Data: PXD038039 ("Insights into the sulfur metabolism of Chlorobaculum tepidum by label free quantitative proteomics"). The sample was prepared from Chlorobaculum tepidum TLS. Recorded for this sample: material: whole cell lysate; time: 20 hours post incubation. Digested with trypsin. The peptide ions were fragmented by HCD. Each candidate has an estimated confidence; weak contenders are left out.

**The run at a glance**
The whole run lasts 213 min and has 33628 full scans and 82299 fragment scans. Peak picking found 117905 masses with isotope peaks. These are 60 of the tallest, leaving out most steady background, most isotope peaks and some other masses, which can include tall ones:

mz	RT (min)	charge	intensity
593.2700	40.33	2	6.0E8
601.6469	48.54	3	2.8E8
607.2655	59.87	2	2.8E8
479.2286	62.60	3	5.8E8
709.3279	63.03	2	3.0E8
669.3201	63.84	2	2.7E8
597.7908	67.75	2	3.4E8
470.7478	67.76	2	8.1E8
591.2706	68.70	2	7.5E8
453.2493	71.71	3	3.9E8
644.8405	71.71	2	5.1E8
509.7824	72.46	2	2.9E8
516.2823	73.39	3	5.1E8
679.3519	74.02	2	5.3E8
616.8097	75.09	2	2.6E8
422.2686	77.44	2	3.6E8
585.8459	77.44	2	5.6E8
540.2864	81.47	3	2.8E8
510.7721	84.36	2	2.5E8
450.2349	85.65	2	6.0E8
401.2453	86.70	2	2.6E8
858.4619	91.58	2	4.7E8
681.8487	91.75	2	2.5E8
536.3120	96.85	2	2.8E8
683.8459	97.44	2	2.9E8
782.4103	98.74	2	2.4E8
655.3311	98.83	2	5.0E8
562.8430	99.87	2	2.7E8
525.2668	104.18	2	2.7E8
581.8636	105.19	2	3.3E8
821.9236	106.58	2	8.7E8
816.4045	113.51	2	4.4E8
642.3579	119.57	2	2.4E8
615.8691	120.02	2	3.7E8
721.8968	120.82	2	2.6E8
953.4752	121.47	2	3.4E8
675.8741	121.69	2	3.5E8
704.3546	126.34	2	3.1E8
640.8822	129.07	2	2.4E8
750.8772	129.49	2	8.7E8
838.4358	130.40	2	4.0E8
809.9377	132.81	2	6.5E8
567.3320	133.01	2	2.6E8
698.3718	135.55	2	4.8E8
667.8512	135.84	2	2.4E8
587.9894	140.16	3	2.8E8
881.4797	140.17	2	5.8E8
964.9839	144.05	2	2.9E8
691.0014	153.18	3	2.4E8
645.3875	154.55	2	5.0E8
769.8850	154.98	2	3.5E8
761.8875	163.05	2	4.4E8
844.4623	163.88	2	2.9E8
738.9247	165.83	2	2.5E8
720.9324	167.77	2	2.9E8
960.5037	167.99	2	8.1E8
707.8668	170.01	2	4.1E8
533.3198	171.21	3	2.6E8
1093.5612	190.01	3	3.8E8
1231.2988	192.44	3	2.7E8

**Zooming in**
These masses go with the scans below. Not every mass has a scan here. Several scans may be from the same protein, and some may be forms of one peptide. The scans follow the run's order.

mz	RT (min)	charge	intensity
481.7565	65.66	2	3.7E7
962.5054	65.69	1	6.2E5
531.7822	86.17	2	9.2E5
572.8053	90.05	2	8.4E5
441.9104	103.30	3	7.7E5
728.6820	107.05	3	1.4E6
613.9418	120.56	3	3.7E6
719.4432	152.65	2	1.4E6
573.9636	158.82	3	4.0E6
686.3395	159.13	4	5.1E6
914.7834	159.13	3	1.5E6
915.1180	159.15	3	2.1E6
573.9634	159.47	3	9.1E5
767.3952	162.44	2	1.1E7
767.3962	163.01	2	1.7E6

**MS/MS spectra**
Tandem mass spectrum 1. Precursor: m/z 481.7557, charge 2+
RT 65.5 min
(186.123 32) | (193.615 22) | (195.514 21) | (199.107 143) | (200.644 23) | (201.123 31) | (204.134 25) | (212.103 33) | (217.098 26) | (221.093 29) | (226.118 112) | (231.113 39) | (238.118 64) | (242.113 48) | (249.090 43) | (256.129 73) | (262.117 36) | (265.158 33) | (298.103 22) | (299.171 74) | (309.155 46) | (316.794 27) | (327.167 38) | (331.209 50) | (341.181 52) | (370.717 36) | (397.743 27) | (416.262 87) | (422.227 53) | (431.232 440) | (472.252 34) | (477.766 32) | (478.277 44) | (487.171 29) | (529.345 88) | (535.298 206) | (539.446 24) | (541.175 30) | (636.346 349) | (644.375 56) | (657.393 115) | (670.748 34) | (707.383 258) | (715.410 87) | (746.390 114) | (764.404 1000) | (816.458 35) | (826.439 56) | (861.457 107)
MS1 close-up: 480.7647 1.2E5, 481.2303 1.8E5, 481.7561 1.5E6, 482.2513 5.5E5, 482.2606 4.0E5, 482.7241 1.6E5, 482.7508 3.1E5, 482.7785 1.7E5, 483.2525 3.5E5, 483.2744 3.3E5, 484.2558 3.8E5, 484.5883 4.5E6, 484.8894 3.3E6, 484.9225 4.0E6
Interpretation: TPGATGFGVR
Assignment confidence: confident, 99%
Could also be: none close
Protein: Probable cytosol aminopeptidase (pepA, Q8KD74)
Interpreted peaks: 764.404 y8; 431.232 y9(2+); 636.346 y6; 707.383 y7; 535.298 y5; 199.107 b2; 746.390 y8-H2O; 226.118 internal-PGA; 861.457 y9; 299.171 a4; 256.129 b3; 238.118 b3-H2O; 422.227 y9-H2O(2+); 331.209 y3; 309.155 b4-H2O; 478.277 y4; 327.167 b4; 262.117 internal-GFG
Likely interfering peptide: M[Oxidation]TADLGIAR [z=2] - 249.090 b2; 416.262 y4; 529.345 y5; 644.375 y6; 715.410 y7; 816.458 y8

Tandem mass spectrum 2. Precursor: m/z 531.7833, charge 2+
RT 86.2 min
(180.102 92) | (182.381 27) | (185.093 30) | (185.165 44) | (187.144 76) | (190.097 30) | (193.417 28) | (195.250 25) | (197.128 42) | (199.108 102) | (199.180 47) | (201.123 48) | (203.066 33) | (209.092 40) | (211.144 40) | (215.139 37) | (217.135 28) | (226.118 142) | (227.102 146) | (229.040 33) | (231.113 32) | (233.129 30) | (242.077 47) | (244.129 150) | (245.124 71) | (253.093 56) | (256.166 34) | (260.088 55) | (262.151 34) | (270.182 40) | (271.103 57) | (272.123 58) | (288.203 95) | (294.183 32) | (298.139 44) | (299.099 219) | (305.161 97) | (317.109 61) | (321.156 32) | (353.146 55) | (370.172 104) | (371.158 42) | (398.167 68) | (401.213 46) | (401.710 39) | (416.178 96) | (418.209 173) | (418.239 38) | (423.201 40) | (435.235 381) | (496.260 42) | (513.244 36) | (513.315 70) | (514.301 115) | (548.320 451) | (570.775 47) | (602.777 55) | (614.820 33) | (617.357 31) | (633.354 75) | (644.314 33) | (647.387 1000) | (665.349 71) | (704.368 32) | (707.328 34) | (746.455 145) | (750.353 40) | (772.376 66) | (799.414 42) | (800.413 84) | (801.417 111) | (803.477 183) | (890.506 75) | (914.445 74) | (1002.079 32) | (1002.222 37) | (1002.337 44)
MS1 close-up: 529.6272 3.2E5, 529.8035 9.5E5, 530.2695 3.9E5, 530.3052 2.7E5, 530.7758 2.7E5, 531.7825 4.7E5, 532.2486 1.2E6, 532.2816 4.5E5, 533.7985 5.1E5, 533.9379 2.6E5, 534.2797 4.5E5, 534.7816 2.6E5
Interpretation: GDSGVVLPYR
Assignment confidence: confident, 99%
Could also be: none close
Protein: O-succinylbenzoic acid--CoA ligase (menE, Q8KBE0)
Interpreted peaks: 647.387 y5; 548.320 y4; 435.235 y3; 299.099 b4-H2O; 803.477 y7; 418.209 y3-NH3; 244.129 internal-SGV; 746.455 y6; 226.118 internal-SGV-H2O; 416.178 b5; 890.506 y8; 398.167 b5-H2O; 317.109 b4; 260.088 b3; 242.077 b3-H2O; 211.144 internal-LP; 256.166 internal-GVV; 203.066 internal-DS; 321.156 y2-NH3

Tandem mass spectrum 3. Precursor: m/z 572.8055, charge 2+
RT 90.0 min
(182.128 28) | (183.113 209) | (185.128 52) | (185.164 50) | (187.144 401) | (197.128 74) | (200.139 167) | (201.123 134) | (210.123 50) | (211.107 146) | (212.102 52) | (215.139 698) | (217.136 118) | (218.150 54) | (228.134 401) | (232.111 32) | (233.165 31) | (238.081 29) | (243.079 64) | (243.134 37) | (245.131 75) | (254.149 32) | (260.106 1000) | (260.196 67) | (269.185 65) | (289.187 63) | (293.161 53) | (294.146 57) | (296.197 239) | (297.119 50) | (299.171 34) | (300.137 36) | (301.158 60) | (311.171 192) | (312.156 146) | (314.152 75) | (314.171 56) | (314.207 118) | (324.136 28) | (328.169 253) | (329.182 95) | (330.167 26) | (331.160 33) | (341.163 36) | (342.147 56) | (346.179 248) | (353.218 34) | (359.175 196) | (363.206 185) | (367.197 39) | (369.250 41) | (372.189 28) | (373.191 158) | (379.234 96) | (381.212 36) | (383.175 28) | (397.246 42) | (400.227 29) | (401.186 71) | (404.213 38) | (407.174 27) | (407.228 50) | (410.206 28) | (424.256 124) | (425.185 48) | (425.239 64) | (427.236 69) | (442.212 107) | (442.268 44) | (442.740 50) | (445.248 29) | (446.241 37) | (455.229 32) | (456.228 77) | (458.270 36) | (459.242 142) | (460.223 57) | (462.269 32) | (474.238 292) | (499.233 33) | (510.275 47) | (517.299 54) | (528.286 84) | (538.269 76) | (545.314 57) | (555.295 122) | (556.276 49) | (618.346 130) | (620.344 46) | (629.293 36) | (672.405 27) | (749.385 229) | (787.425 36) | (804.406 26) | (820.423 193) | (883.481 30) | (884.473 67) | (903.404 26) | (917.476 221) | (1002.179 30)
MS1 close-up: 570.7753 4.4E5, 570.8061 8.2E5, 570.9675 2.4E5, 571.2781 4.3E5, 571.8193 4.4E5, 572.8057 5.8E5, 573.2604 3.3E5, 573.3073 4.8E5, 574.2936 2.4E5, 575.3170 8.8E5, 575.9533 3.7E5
Interpretation: LNPAMTLDAAK
Assignment confidence: confident, 99%
Could also be: none close
Protein: O-succinylbenzoic acid--CoA ligase (menE, Q8KBE0)
Interpreted peaks: 228.134 b2; 328.169 internal-MTL-H2O; 346.179 internal-MTL; 749.385 y7; 917.476 y9; 820.423 y8; 200.139 a2; 211.107 b2-NH3; 312.156 internal-TLD-H2O; 459.242 y9(2+); 201.123 y2-NH3; 618.346 y6; 401.186 internal-PAMT; 289.187 y3; 517.299 y5; 218.150 y2; 210.123 b2-H2O; 404.213 y4; 300.137 internal-PAM; 629.293 internal-PAMTLD; 330.167 internal-TLD

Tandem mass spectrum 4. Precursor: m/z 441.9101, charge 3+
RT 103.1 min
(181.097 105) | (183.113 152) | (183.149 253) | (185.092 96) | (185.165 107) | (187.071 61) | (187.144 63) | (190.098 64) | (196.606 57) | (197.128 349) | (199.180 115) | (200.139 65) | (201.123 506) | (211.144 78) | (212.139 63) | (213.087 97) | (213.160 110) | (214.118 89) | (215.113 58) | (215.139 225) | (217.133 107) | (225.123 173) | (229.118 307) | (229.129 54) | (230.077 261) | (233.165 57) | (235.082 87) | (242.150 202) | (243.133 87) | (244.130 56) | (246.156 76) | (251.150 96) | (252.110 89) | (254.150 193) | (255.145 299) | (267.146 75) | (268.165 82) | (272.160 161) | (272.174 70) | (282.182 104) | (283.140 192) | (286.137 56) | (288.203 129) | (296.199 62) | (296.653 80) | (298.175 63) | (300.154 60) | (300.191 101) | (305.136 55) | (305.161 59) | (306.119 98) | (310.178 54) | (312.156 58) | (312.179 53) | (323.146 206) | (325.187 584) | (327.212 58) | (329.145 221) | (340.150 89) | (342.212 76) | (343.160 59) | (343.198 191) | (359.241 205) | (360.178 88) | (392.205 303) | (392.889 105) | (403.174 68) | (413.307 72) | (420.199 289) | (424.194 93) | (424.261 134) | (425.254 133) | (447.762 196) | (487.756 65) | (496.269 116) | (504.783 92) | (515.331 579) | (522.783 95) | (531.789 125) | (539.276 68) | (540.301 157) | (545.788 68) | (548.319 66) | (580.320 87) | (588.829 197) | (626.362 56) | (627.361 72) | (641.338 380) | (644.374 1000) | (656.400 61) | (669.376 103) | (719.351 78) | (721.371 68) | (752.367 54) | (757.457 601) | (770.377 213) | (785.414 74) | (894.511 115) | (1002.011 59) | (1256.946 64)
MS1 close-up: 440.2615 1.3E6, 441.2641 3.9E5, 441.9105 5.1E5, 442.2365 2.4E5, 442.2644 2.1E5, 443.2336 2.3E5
Interpretation: FPANHIEGVLAR
Assignment confidence: confident, 99%
Could also be: none close
Protein: O-succinylbenzoic acid--CoA ligase (menE, Q8KBE0)
Interpreted peaks: 644.374 y6; 757.457 y7; 515.331 y5; 420.199 internal-PANH; 323.146 internal-ANH; 359.241 y3; 588.829 y11(2+); 447.762 y8(2+); 283.140 internal-PAN; 540.301 y10(2+); 531.789 y10-NH3(2+); 496.269 y9-NH3(2+); 894.511 y8; 217.133 a2; 392.889 y11(3+); 504.783 y9(2+); 580.320 y11-NH3(2+); 246.156 y2; 342.212 y3-NH3; 300.154 internal-IEG; 626.362 y6-H2O; 286.137 internal-EGV; 229.129 y2-NH3

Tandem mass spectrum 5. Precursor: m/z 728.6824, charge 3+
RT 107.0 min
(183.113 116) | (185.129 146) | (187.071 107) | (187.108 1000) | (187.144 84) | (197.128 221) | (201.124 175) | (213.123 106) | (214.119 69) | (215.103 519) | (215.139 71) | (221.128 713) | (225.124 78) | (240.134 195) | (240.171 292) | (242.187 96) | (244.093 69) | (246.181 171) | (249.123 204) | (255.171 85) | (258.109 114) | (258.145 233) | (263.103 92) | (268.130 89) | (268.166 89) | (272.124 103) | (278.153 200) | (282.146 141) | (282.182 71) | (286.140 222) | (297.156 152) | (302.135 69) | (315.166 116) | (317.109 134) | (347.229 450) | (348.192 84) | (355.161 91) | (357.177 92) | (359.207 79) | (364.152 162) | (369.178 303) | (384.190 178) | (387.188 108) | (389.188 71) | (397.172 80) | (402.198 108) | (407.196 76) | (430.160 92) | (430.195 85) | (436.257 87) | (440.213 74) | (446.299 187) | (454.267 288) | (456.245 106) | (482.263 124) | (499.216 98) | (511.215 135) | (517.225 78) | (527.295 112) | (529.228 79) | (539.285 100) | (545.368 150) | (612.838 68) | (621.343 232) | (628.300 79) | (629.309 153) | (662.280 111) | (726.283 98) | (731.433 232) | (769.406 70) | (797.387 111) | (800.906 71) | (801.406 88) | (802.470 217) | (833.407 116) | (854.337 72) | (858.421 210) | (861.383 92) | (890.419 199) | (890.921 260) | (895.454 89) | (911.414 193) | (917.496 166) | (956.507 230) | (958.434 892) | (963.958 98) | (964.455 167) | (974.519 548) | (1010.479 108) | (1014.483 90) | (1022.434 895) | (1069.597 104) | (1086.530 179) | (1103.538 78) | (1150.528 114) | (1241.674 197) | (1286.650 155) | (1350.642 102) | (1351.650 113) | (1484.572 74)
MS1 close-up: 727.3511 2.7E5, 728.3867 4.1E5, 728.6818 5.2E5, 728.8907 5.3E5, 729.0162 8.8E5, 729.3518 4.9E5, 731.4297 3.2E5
Interpretation: GVTFDSGGISLKPAQGM[Oxidation]DEMK
Assignment confidence: confident, 99%
Could also be: none close
Protein: Probable cytosol aminopeptidase (pepA, Q8KD74)
Interpreted peaks: 1022.434 y9; 958.434 y9-CH4SO; 890.921 y17(2+) 13C; 258.145 b3; 858.421 y17-CH4SO(2+); 278.153 y2; 890.419 y17(2+); 1241.674 b13-H2O; 240.134 b3-H2O; 1086.530 y10-CH4SO; 964.455 y18(2+) 13C; 1286.650 y12-CH4SO; 1150.528 y10; 1351.650 y12 13C; 662.280 y6-CH4SO; 1010.479 b20-H2O(2+); 1350.642 y12; 726.283 y6; 963.958 y18(2+); 861.383 y8-CH4SO; 1014.483 y19(2+); 407.196 y3; 854.337 y7; 389.188 y3-H2O

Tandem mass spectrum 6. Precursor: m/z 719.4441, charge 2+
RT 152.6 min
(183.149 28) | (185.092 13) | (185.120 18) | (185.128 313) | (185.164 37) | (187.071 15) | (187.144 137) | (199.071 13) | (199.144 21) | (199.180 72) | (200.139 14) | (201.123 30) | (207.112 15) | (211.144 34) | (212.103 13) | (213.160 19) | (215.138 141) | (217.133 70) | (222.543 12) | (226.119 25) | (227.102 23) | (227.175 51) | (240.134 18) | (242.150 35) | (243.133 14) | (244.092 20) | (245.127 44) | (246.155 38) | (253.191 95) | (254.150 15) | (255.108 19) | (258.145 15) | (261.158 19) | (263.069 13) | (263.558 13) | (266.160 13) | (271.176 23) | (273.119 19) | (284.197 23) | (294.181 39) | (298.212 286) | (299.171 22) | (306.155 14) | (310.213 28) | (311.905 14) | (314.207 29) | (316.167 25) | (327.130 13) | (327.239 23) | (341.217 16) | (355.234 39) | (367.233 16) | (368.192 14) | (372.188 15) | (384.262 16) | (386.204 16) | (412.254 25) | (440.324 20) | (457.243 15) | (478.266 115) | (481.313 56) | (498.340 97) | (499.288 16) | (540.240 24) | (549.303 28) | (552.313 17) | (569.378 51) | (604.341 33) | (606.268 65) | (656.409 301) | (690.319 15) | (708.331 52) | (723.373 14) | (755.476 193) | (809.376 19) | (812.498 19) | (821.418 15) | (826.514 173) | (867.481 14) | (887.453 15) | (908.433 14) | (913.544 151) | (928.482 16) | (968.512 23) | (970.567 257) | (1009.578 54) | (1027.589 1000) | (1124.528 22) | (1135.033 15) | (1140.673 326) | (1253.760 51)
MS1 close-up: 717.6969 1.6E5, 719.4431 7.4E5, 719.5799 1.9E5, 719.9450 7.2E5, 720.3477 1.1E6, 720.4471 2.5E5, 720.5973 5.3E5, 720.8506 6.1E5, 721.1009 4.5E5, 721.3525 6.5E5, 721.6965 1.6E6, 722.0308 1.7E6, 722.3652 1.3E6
Interpretation: ALLLGGSAVSAPLLR
Assignment confidence: confident, 99%
Could also be: none close
Protein: O-succinylbenzoic acid--CoA ligase (menE, Q8KBE0)
Interpreted peaks: 1027.589 y11; 1140.673 y12; 185.128 b2; 656.409 y6; 298.212 b3; 970.567 y10; 755.476 y7; 826.514 y8; 913.544 y9; 498.340 y4; 199.180 internal-LL-CO; 481.313 y4-NH3; 1009.578 y11-H2O; 569.378 y5; 227.175 internal-LL; 1253.760 y13; 211.144 internal-PL; 183.149 internal-PL-CO; 284.197 internal-LLG; 271.176 y2-NH3; 273.119 internal-GGSA; 240.134 internal-SAV-H2O; 384.262 y3-NH3; 341.217 internal-LLGG; 258.145 internal-SAV

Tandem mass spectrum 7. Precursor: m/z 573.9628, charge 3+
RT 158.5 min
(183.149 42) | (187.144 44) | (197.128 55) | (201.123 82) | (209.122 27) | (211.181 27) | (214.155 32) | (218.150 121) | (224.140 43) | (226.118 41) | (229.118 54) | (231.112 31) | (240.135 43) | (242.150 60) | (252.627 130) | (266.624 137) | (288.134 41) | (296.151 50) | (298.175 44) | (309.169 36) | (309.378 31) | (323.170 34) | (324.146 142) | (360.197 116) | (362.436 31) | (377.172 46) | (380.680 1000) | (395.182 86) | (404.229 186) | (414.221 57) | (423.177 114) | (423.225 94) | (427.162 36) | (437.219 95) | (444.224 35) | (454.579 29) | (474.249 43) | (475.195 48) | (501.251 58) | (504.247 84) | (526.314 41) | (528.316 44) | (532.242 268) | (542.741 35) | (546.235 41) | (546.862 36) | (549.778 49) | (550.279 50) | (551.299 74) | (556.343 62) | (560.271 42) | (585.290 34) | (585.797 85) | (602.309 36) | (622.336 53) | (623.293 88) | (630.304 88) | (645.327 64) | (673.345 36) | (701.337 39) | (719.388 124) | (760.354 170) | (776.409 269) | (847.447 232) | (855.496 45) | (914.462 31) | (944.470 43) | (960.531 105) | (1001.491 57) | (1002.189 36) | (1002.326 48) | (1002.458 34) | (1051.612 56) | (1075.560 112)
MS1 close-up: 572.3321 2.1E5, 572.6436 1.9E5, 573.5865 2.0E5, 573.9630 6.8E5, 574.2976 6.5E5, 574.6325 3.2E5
Interpretation: HWAHIDIAGPAFWAK
Assignment confidence: confident, 99%
Could also be: none close
Protein: Probable cytosol aminopeptidase (pepA, Q8KD74)
Interpreted peaks: 380.680 b6(2+); 776.409 y7; 532.242 b4; 847.447 y8; 404.229 y3; 760.354 b6; 324.146 b2; 266.624 b4(2+); 719.388 y6; 218.150 y2; 360.197 y6(2+); 1075.560 y10; 960.531 y9; 437.219 b7(2+); 395.182 b3; 504.247 a4; 201.123 y2-NH3; 551.299 y4; 645.327 b5; 242.150 internal-IAG; 501.251 b9(2+); 1001.491 b9; 229.118 internal-ID; 622.336 y5; 296.151 a2; 550.279 b10(2+) 13C; 549.778 b10(2+); 377.172 b3-H2O; 944.470 b8; 226.118 internal-AGP; 585.290 b11(2+); 323.170 b5(2+)

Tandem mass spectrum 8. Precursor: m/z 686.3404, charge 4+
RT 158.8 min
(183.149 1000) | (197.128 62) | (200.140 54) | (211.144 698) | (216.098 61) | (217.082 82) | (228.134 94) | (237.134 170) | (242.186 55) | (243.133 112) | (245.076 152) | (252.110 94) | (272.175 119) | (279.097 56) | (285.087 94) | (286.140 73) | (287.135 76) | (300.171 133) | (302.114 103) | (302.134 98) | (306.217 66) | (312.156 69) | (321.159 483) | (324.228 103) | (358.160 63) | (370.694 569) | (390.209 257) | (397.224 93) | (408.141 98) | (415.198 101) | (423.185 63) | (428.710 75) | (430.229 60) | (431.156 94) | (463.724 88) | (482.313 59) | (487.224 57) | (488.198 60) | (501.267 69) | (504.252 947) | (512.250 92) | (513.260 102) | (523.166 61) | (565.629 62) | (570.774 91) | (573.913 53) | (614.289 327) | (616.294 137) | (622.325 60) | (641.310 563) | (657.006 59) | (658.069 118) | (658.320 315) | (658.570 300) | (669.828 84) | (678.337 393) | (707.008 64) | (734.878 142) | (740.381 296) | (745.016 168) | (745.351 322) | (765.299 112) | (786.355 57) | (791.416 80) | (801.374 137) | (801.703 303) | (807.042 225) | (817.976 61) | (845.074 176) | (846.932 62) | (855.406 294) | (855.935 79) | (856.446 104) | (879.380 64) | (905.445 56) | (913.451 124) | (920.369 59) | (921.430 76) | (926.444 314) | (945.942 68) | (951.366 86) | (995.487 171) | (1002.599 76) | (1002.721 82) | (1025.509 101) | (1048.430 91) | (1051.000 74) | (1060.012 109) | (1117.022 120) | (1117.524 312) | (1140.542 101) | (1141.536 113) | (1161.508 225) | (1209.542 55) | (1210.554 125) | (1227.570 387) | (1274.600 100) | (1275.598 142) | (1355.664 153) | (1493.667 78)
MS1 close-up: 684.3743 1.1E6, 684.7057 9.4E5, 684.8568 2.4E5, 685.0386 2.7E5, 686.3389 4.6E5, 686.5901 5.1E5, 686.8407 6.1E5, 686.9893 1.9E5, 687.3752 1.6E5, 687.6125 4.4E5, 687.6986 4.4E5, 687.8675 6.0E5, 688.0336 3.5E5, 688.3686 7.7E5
Interpretation: LPLWDEYDELIKSDVADVHNTGGR
Assignment confidence: confident, 99%
Could also be: none close
Protein: Probable cytosol aminopeptidase (pepA, Q8KD74)
Interpreted peaks: 183.149 a2; 504.252 y5; 211.144 b2; 370.694 y7(2+); 641.310 y6; 321.159 y6(2+); 678.337 y13(2+); 1227.570 y12; 614.289 y12(2+); 745.351 y20(3+) 13C; 658.320 y23(4+) 13C; 926.444 y9; 1117.524 y20(2+) 13C; 658.570 y23(4+) 13C2; 740.381 y7; 855.406 y8; 390.209 y4; 1161.508 b9; 807.042 y21(3+); 237.134 internal-VH; 745.016 y20(3+); 1355.664 y13; 245.076 internal-DE; 1275.598 b10 13C; 734.878 y14(2+); 300.171 internal-LW; 1210.554 y12-NH3; 913.451 y17(2+); 1117.022 y20(2+); 272.175 internal-LW-CO; 658.069 y23(4+); 1141.536 y11 13C; 243.133 internal-EL; 302.114 internal-WD; 324.228 b3; 513.260 y10(2+); 415.198 internal-LWD; 1140.542 y11; 1025.509 y10; 1274.600 b10; 302.134 internal-SDV; 408.141 internal-DEY; 252.110 internal-HN; 431.156 internal-WDE; 397.224 internal-PLW; 512.250 internal-PLWD; 570.774 y11(2+); 463.724 y9(2+); 669.828 y13-NH3(2+); 217.082 internal-DE-CO; 791.416 y15(2+); 855.935 y16(2+); 1051.000 y19-NH3(2+); 286.140 internal-DVA; 312.156 y6-H2O(2+); 306.217 b3-H2O; 358.160 internal-DEL; 846.932 y16-H2O(2+); 216.098 internal-NT; 523.166 internal-DEYD; 430.229 internal-KSDV; 487.224 y5-NH3; 279.097 internal-YD; 242.186 internal-IK

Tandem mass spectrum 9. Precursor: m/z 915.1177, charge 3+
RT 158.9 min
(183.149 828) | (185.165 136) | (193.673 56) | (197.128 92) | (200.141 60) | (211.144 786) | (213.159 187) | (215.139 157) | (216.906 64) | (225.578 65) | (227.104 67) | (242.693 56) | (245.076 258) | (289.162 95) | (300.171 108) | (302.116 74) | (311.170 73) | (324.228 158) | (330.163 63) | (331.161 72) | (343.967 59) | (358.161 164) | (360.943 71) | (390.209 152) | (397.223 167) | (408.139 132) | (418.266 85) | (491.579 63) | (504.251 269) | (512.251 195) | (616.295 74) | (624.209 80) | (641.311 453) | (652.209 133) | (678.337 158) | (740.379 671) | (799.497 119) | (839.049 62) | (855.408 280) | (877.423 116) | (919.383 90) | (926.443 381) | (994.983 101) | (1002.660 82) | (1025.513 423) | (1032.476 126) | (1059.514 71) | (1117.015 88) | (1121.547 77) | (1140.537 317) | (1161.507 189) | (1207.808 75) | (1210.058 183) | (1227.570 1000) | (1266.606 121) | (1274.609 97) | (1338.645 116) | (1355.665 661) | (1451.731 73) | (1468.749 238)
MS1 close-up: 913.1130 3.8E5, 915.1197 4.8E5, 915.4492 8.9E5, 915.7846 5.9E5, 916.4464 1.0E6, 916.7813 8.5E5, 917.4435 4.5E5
Interpretation: LPLWDEYDELIKSDVADVHNTGGR via the M+1 peak
Assignment confidence: confident, 99%
Could also be: none close
Protein: Probable cytosol aminopeptidase (pepA, Q8KD74)
Interpreted peaks: 1227.570 y12; 183.149 a2; 211.144 b2; 740.379 y7; 1355.665 y13; 641.311 y6; 1025.513 y10; 926.443 y9; 1140.537 y11; 855.408 y8; 504.251 y5; 245.076 internal-DE; 1468.749 y14; 512.251 internal-PLWD; 1161.507 b9; 1210.058 y21(2+); 397.223 internal-PLW; 358.161 internal-DEL; 324.228 b3; 678.337 y13(2+); 390.209 y4; 408.139 internal-DEY; 1032.476 b8; 1266.606 y22(2+); 1338.645 y13-NH3; 300.171 internal-LW; 994.983 y18(2+); 289.162 y3; 1117.015 y20(2+); 1451.731 y14-NH3; 331.161 internal-KSD; 1059.514 y19(2+)

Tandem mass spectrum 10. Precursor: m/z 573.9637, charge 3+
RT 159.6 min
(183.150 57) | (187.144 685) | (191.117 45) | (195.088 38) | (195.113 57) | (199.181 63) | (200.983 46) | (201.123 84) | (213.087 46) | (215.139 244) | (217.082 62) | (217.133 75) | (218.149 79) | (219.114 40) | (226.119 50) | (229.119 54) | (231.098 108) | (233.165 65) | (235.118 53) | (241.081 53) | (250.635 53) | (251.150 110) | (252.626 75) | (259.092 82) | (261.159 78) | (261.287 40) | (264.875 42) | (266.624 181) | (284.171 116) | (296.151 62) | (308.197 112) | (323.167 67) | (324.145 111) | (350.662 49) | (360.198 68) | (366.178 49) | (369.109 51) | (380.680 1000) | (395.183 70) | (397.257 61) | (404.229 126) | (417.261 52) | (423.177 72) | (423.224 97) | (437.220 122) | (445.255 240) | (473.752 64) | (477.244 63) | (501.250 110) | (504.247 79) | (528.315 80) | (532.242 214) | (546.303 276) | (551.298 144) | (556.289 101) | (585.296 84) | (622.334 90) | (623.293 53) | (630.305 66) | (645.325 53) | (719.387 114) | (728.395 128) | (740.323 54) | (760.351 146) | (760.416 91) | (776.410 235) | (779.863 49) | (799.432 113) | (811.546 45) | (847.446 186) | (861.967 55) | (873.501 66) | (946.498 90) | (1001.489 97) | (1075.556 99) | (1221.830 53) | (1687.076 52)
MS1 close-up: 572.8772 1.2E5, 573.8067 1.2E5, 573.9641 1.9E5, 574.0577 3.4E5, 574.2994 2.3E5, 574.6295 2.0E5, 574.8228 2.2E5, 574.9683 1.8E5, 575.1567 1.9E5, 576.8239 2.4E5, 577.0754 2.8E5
Same precursor as scan 7. The peaks in common include that scan's y3, y4, y5, y6, y6(2+), y7, y8 and y10.
Interpretation: HWAHIDIAGPAFWAK
Assignment confidence: confident, 99%
Could also be: none close
Protein: Probable cytosol aminopeptidase (pepA, Q8KD74)
Interpreted peaks: 380.680 b6(2+); 776.410 y7; 532.242 b4; 847.446 y8; 266.624 b4(2+); 760.351 b6; 551.298 y4; 404.229 y3; 437.220 b7(2+); 719.387 y6; 324.145 b2; 501.250 b9(2+); 251.150 internal-HI; 1075.556 y10; 1001.489 b9; 622.334 y5; 201.123 y2-NH3; 585.296 b11(2+); 504.247 a4; 218.149 y2; 395.183 b3; 360.198 y6(2+); 323.167 b5(2+); 296.151 a2; 229.119 internal-ID; 645.325 b5; 226.119 internal-AGP; 366.178 internal-HID; 191.117 internal-AF-CO; 219.114 internal-AF

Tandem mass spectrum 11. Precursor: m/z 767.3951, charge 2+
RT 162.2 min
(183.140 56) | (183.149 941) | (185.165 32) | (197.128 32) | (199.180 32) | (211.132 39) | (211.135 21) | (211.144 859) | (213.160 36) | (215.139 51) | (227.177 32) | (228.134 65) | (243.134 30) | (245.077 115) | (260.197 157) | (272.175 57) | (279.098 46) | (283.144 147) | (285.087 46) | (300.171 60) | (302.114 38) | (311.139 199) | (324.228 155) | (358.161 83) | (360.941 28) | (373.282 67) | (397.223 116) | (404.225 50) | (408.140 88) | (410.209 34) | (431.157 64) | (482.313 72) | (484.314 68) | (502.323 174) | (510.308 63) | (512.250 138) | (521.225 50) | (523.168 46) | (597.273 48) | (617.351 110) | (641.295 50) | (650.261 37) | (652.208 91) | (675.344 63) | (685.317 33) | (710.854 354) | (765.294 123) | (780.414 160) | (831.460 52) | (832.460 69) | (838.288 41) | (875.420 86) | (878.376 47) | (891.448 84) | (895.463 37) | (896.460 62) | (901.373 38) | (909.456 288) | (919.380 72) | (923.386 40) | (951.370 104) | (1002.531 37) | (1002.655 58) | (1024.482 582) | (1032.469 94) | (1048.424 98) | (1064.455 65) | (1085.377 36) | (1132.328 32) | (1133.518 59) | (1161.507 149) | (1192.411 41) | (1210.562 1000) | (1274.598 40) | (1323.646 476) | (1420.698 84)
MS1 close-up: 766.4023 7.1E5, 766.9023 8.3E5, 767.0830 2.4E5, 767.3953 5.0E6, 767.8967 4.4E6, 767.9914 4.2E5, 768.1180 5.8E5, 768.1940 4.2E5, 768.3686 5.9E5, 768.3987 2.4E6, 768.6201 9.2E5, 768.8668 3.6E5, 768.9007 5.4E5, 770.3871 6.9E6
Relative to scan 8, this peptide measures about 1208.56 Da lighter. Recurring here: scan 8's b2, b3, b9 and b10.
Interpretation: LPLWDEYDELIK
Assignment confidence: confident, 99%
Could also be: none close
Protein: Probable cytosol aminopeptidase (pepA, Q8KD74)
Interpreted peaks: 1210.562 y9; 183.149 a2; 211.144 b2; 1024.482 y8; 1323.646 y10; 710.854 y11(2+); 909.456 y7; 502.323 y4; 780.414 y6; 260.197 y2; 324.228 b3; 1161.507 b9; 512.250 internal-PLWD; 397.223 internal-PLW; 245.077 internal-DE; 617.351 y5; 1032.469 b8; 408.140 internal-DEY; 1420.698 y11; 891.448 y7-H2O; 358.161 internal-DEL; 482.313 a4; 484.314 y4-H2O; 373.282 y3; 431.157 internal-WDE; 510.308 b4; 300.171 internal-LW; 1133.518 a9; 272.175 internal-LW-CO; 215.139 internal-EL-CO; 521.225 internal-YDEL; 641.295 internal-PLWDE; 597.273 y9-NH3(2+); 523.168 internal-DEYD; 279.098 internal-YD; 1274.598 b10; 302.114 internal-WD; 199.180 internal-LI-CO; 227.177 internal-LI; 243.134 internal-EL

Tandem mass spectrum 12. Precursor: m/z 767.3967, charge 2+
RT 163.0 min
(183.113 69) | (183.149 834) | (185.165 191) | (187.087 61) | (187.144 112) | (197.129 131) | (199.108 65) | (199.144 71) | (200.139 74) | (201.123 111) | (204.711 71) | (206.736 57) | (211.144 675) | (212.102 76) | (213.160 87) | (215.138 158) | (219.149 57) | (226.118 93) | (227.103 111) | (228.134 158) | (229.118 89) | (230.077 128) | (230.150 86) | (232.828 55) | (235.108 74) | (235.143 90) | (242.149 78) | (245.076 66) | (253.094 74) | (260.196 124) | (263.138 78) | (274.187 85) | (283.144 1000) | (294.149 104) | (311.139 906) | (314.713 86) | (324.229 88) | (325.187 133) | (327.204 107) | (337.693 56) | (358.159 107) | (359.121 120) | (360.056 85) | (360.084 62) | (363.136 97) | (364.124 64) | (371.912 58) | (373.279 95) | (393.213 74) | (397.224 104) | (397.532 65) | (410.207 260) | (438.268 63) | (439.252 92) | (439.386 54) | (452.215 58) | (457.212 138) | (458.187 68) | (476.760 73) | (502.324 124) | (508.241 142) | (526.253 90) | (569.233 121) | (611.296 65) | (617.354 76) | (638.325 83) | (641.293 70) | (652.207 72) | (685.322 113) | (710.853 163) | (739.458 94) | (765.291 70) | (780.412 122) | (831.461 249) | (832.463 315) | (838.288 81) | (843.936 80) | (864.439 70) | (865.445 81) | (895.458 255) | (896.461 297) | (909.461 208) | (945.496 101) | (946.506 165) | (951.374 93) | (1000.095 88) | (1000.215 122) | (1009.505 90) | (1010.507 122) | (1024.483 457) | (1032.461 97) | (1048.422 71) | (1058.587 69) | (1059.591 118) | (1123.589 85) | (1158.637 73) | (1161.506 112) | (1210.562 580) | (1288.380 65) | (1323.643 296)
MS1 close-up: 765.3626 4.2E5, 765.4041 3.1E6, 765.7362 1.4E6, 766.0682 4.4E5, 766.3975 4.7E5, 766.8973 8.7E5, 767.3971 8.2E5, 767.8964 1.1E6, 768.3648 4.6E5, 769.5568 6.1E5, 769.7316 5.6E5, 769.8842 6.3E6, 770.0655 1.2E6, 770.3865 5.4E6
Same precursor as scan 11. The peaks in common include scan 11's y4, y5, y6, y7, y8, y9, y10 and y11(2+).
Interpretation: LPLWDEYDELIK
Assignment confidence: confident, 99%
Could also be: none close
Protein: Probable cytosol aminopeptidase (pepA, Q8KD74)
Interpreted peaks: 183.149 a2; 211.144 b2; 1210.562 y9; 1024.483 y8; 1323.643 y10; 909.461 y7; 710.853 y11(2+); 260.196 y2; 502.324 y4; 780.412 y6; 1161.506 b9; 358.159 internal-DEL; 397.224 internal-PLW; 1032.461 b8; 373.279 y3; 324.229 b3; 617.354 y5; 641.293 internal-PLWDE
Likely interfering peptide: FYVLNPIIDYM[Oxidation]K [z=2] - 294.149 y2; 311.139 b2; 410.207 b3; 457.212 y3; 685.322 y5; 895.458 y7; 1009.505 y8

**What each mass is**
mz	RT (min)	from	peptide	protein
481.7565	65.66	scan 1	TPGATGFGVR	pepA
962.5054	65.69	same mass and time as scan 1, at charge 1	TPGATGFGVR	pepA
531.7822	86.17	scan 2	GDSGVVLPYR	menE
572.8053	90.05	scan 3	LNPAMTLDAAK	menE
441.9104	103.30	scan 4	FPANHIEGVLAR	menE
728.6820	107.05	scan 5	GVTFDSGGISLKPAQGM[Oxidation]DEMK	pepA
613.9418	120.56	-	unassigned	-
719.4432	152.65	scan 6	ALLLGGSAVSAPLLR	menE
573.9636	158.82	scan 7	HWAHIDIAGPAFWAK	pepA
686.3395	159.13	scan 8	LPLWDEYDELIKSDVADVHNTGGR	pepA
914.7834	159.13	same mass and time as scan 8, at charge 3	LPLWDEYDELIKSDVADVHNTGGR	pepA
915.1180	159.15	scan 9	LPLWDEYDELIKSDVADVHNTGGR via the M+1 peak	pepA
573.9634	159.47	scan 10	HWAHIDIAGPAFWAK	pepA
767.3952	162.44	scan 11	LPLWDEYDELIK	pepA
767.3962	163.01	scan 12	LPLWDEYDELIK	pepA

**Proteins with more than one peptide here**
- Scans 1, 5, 7, 8, 9, 10, 11 and 12: 5 peptides of Probable cytosol aminopeptidase (pepA, Q8KD74). These scans cover residues 273-293, 423-446, 466-480 and 485-494 of its 504 residues.
- Scans 2, 3, 4 and 6: 4 peptides of O-succinylbenzoic acid--CoA ligase (menE, Q8KBE0). These scans cover residues 82-104, 242-256 and 290-299 of its 458 residues.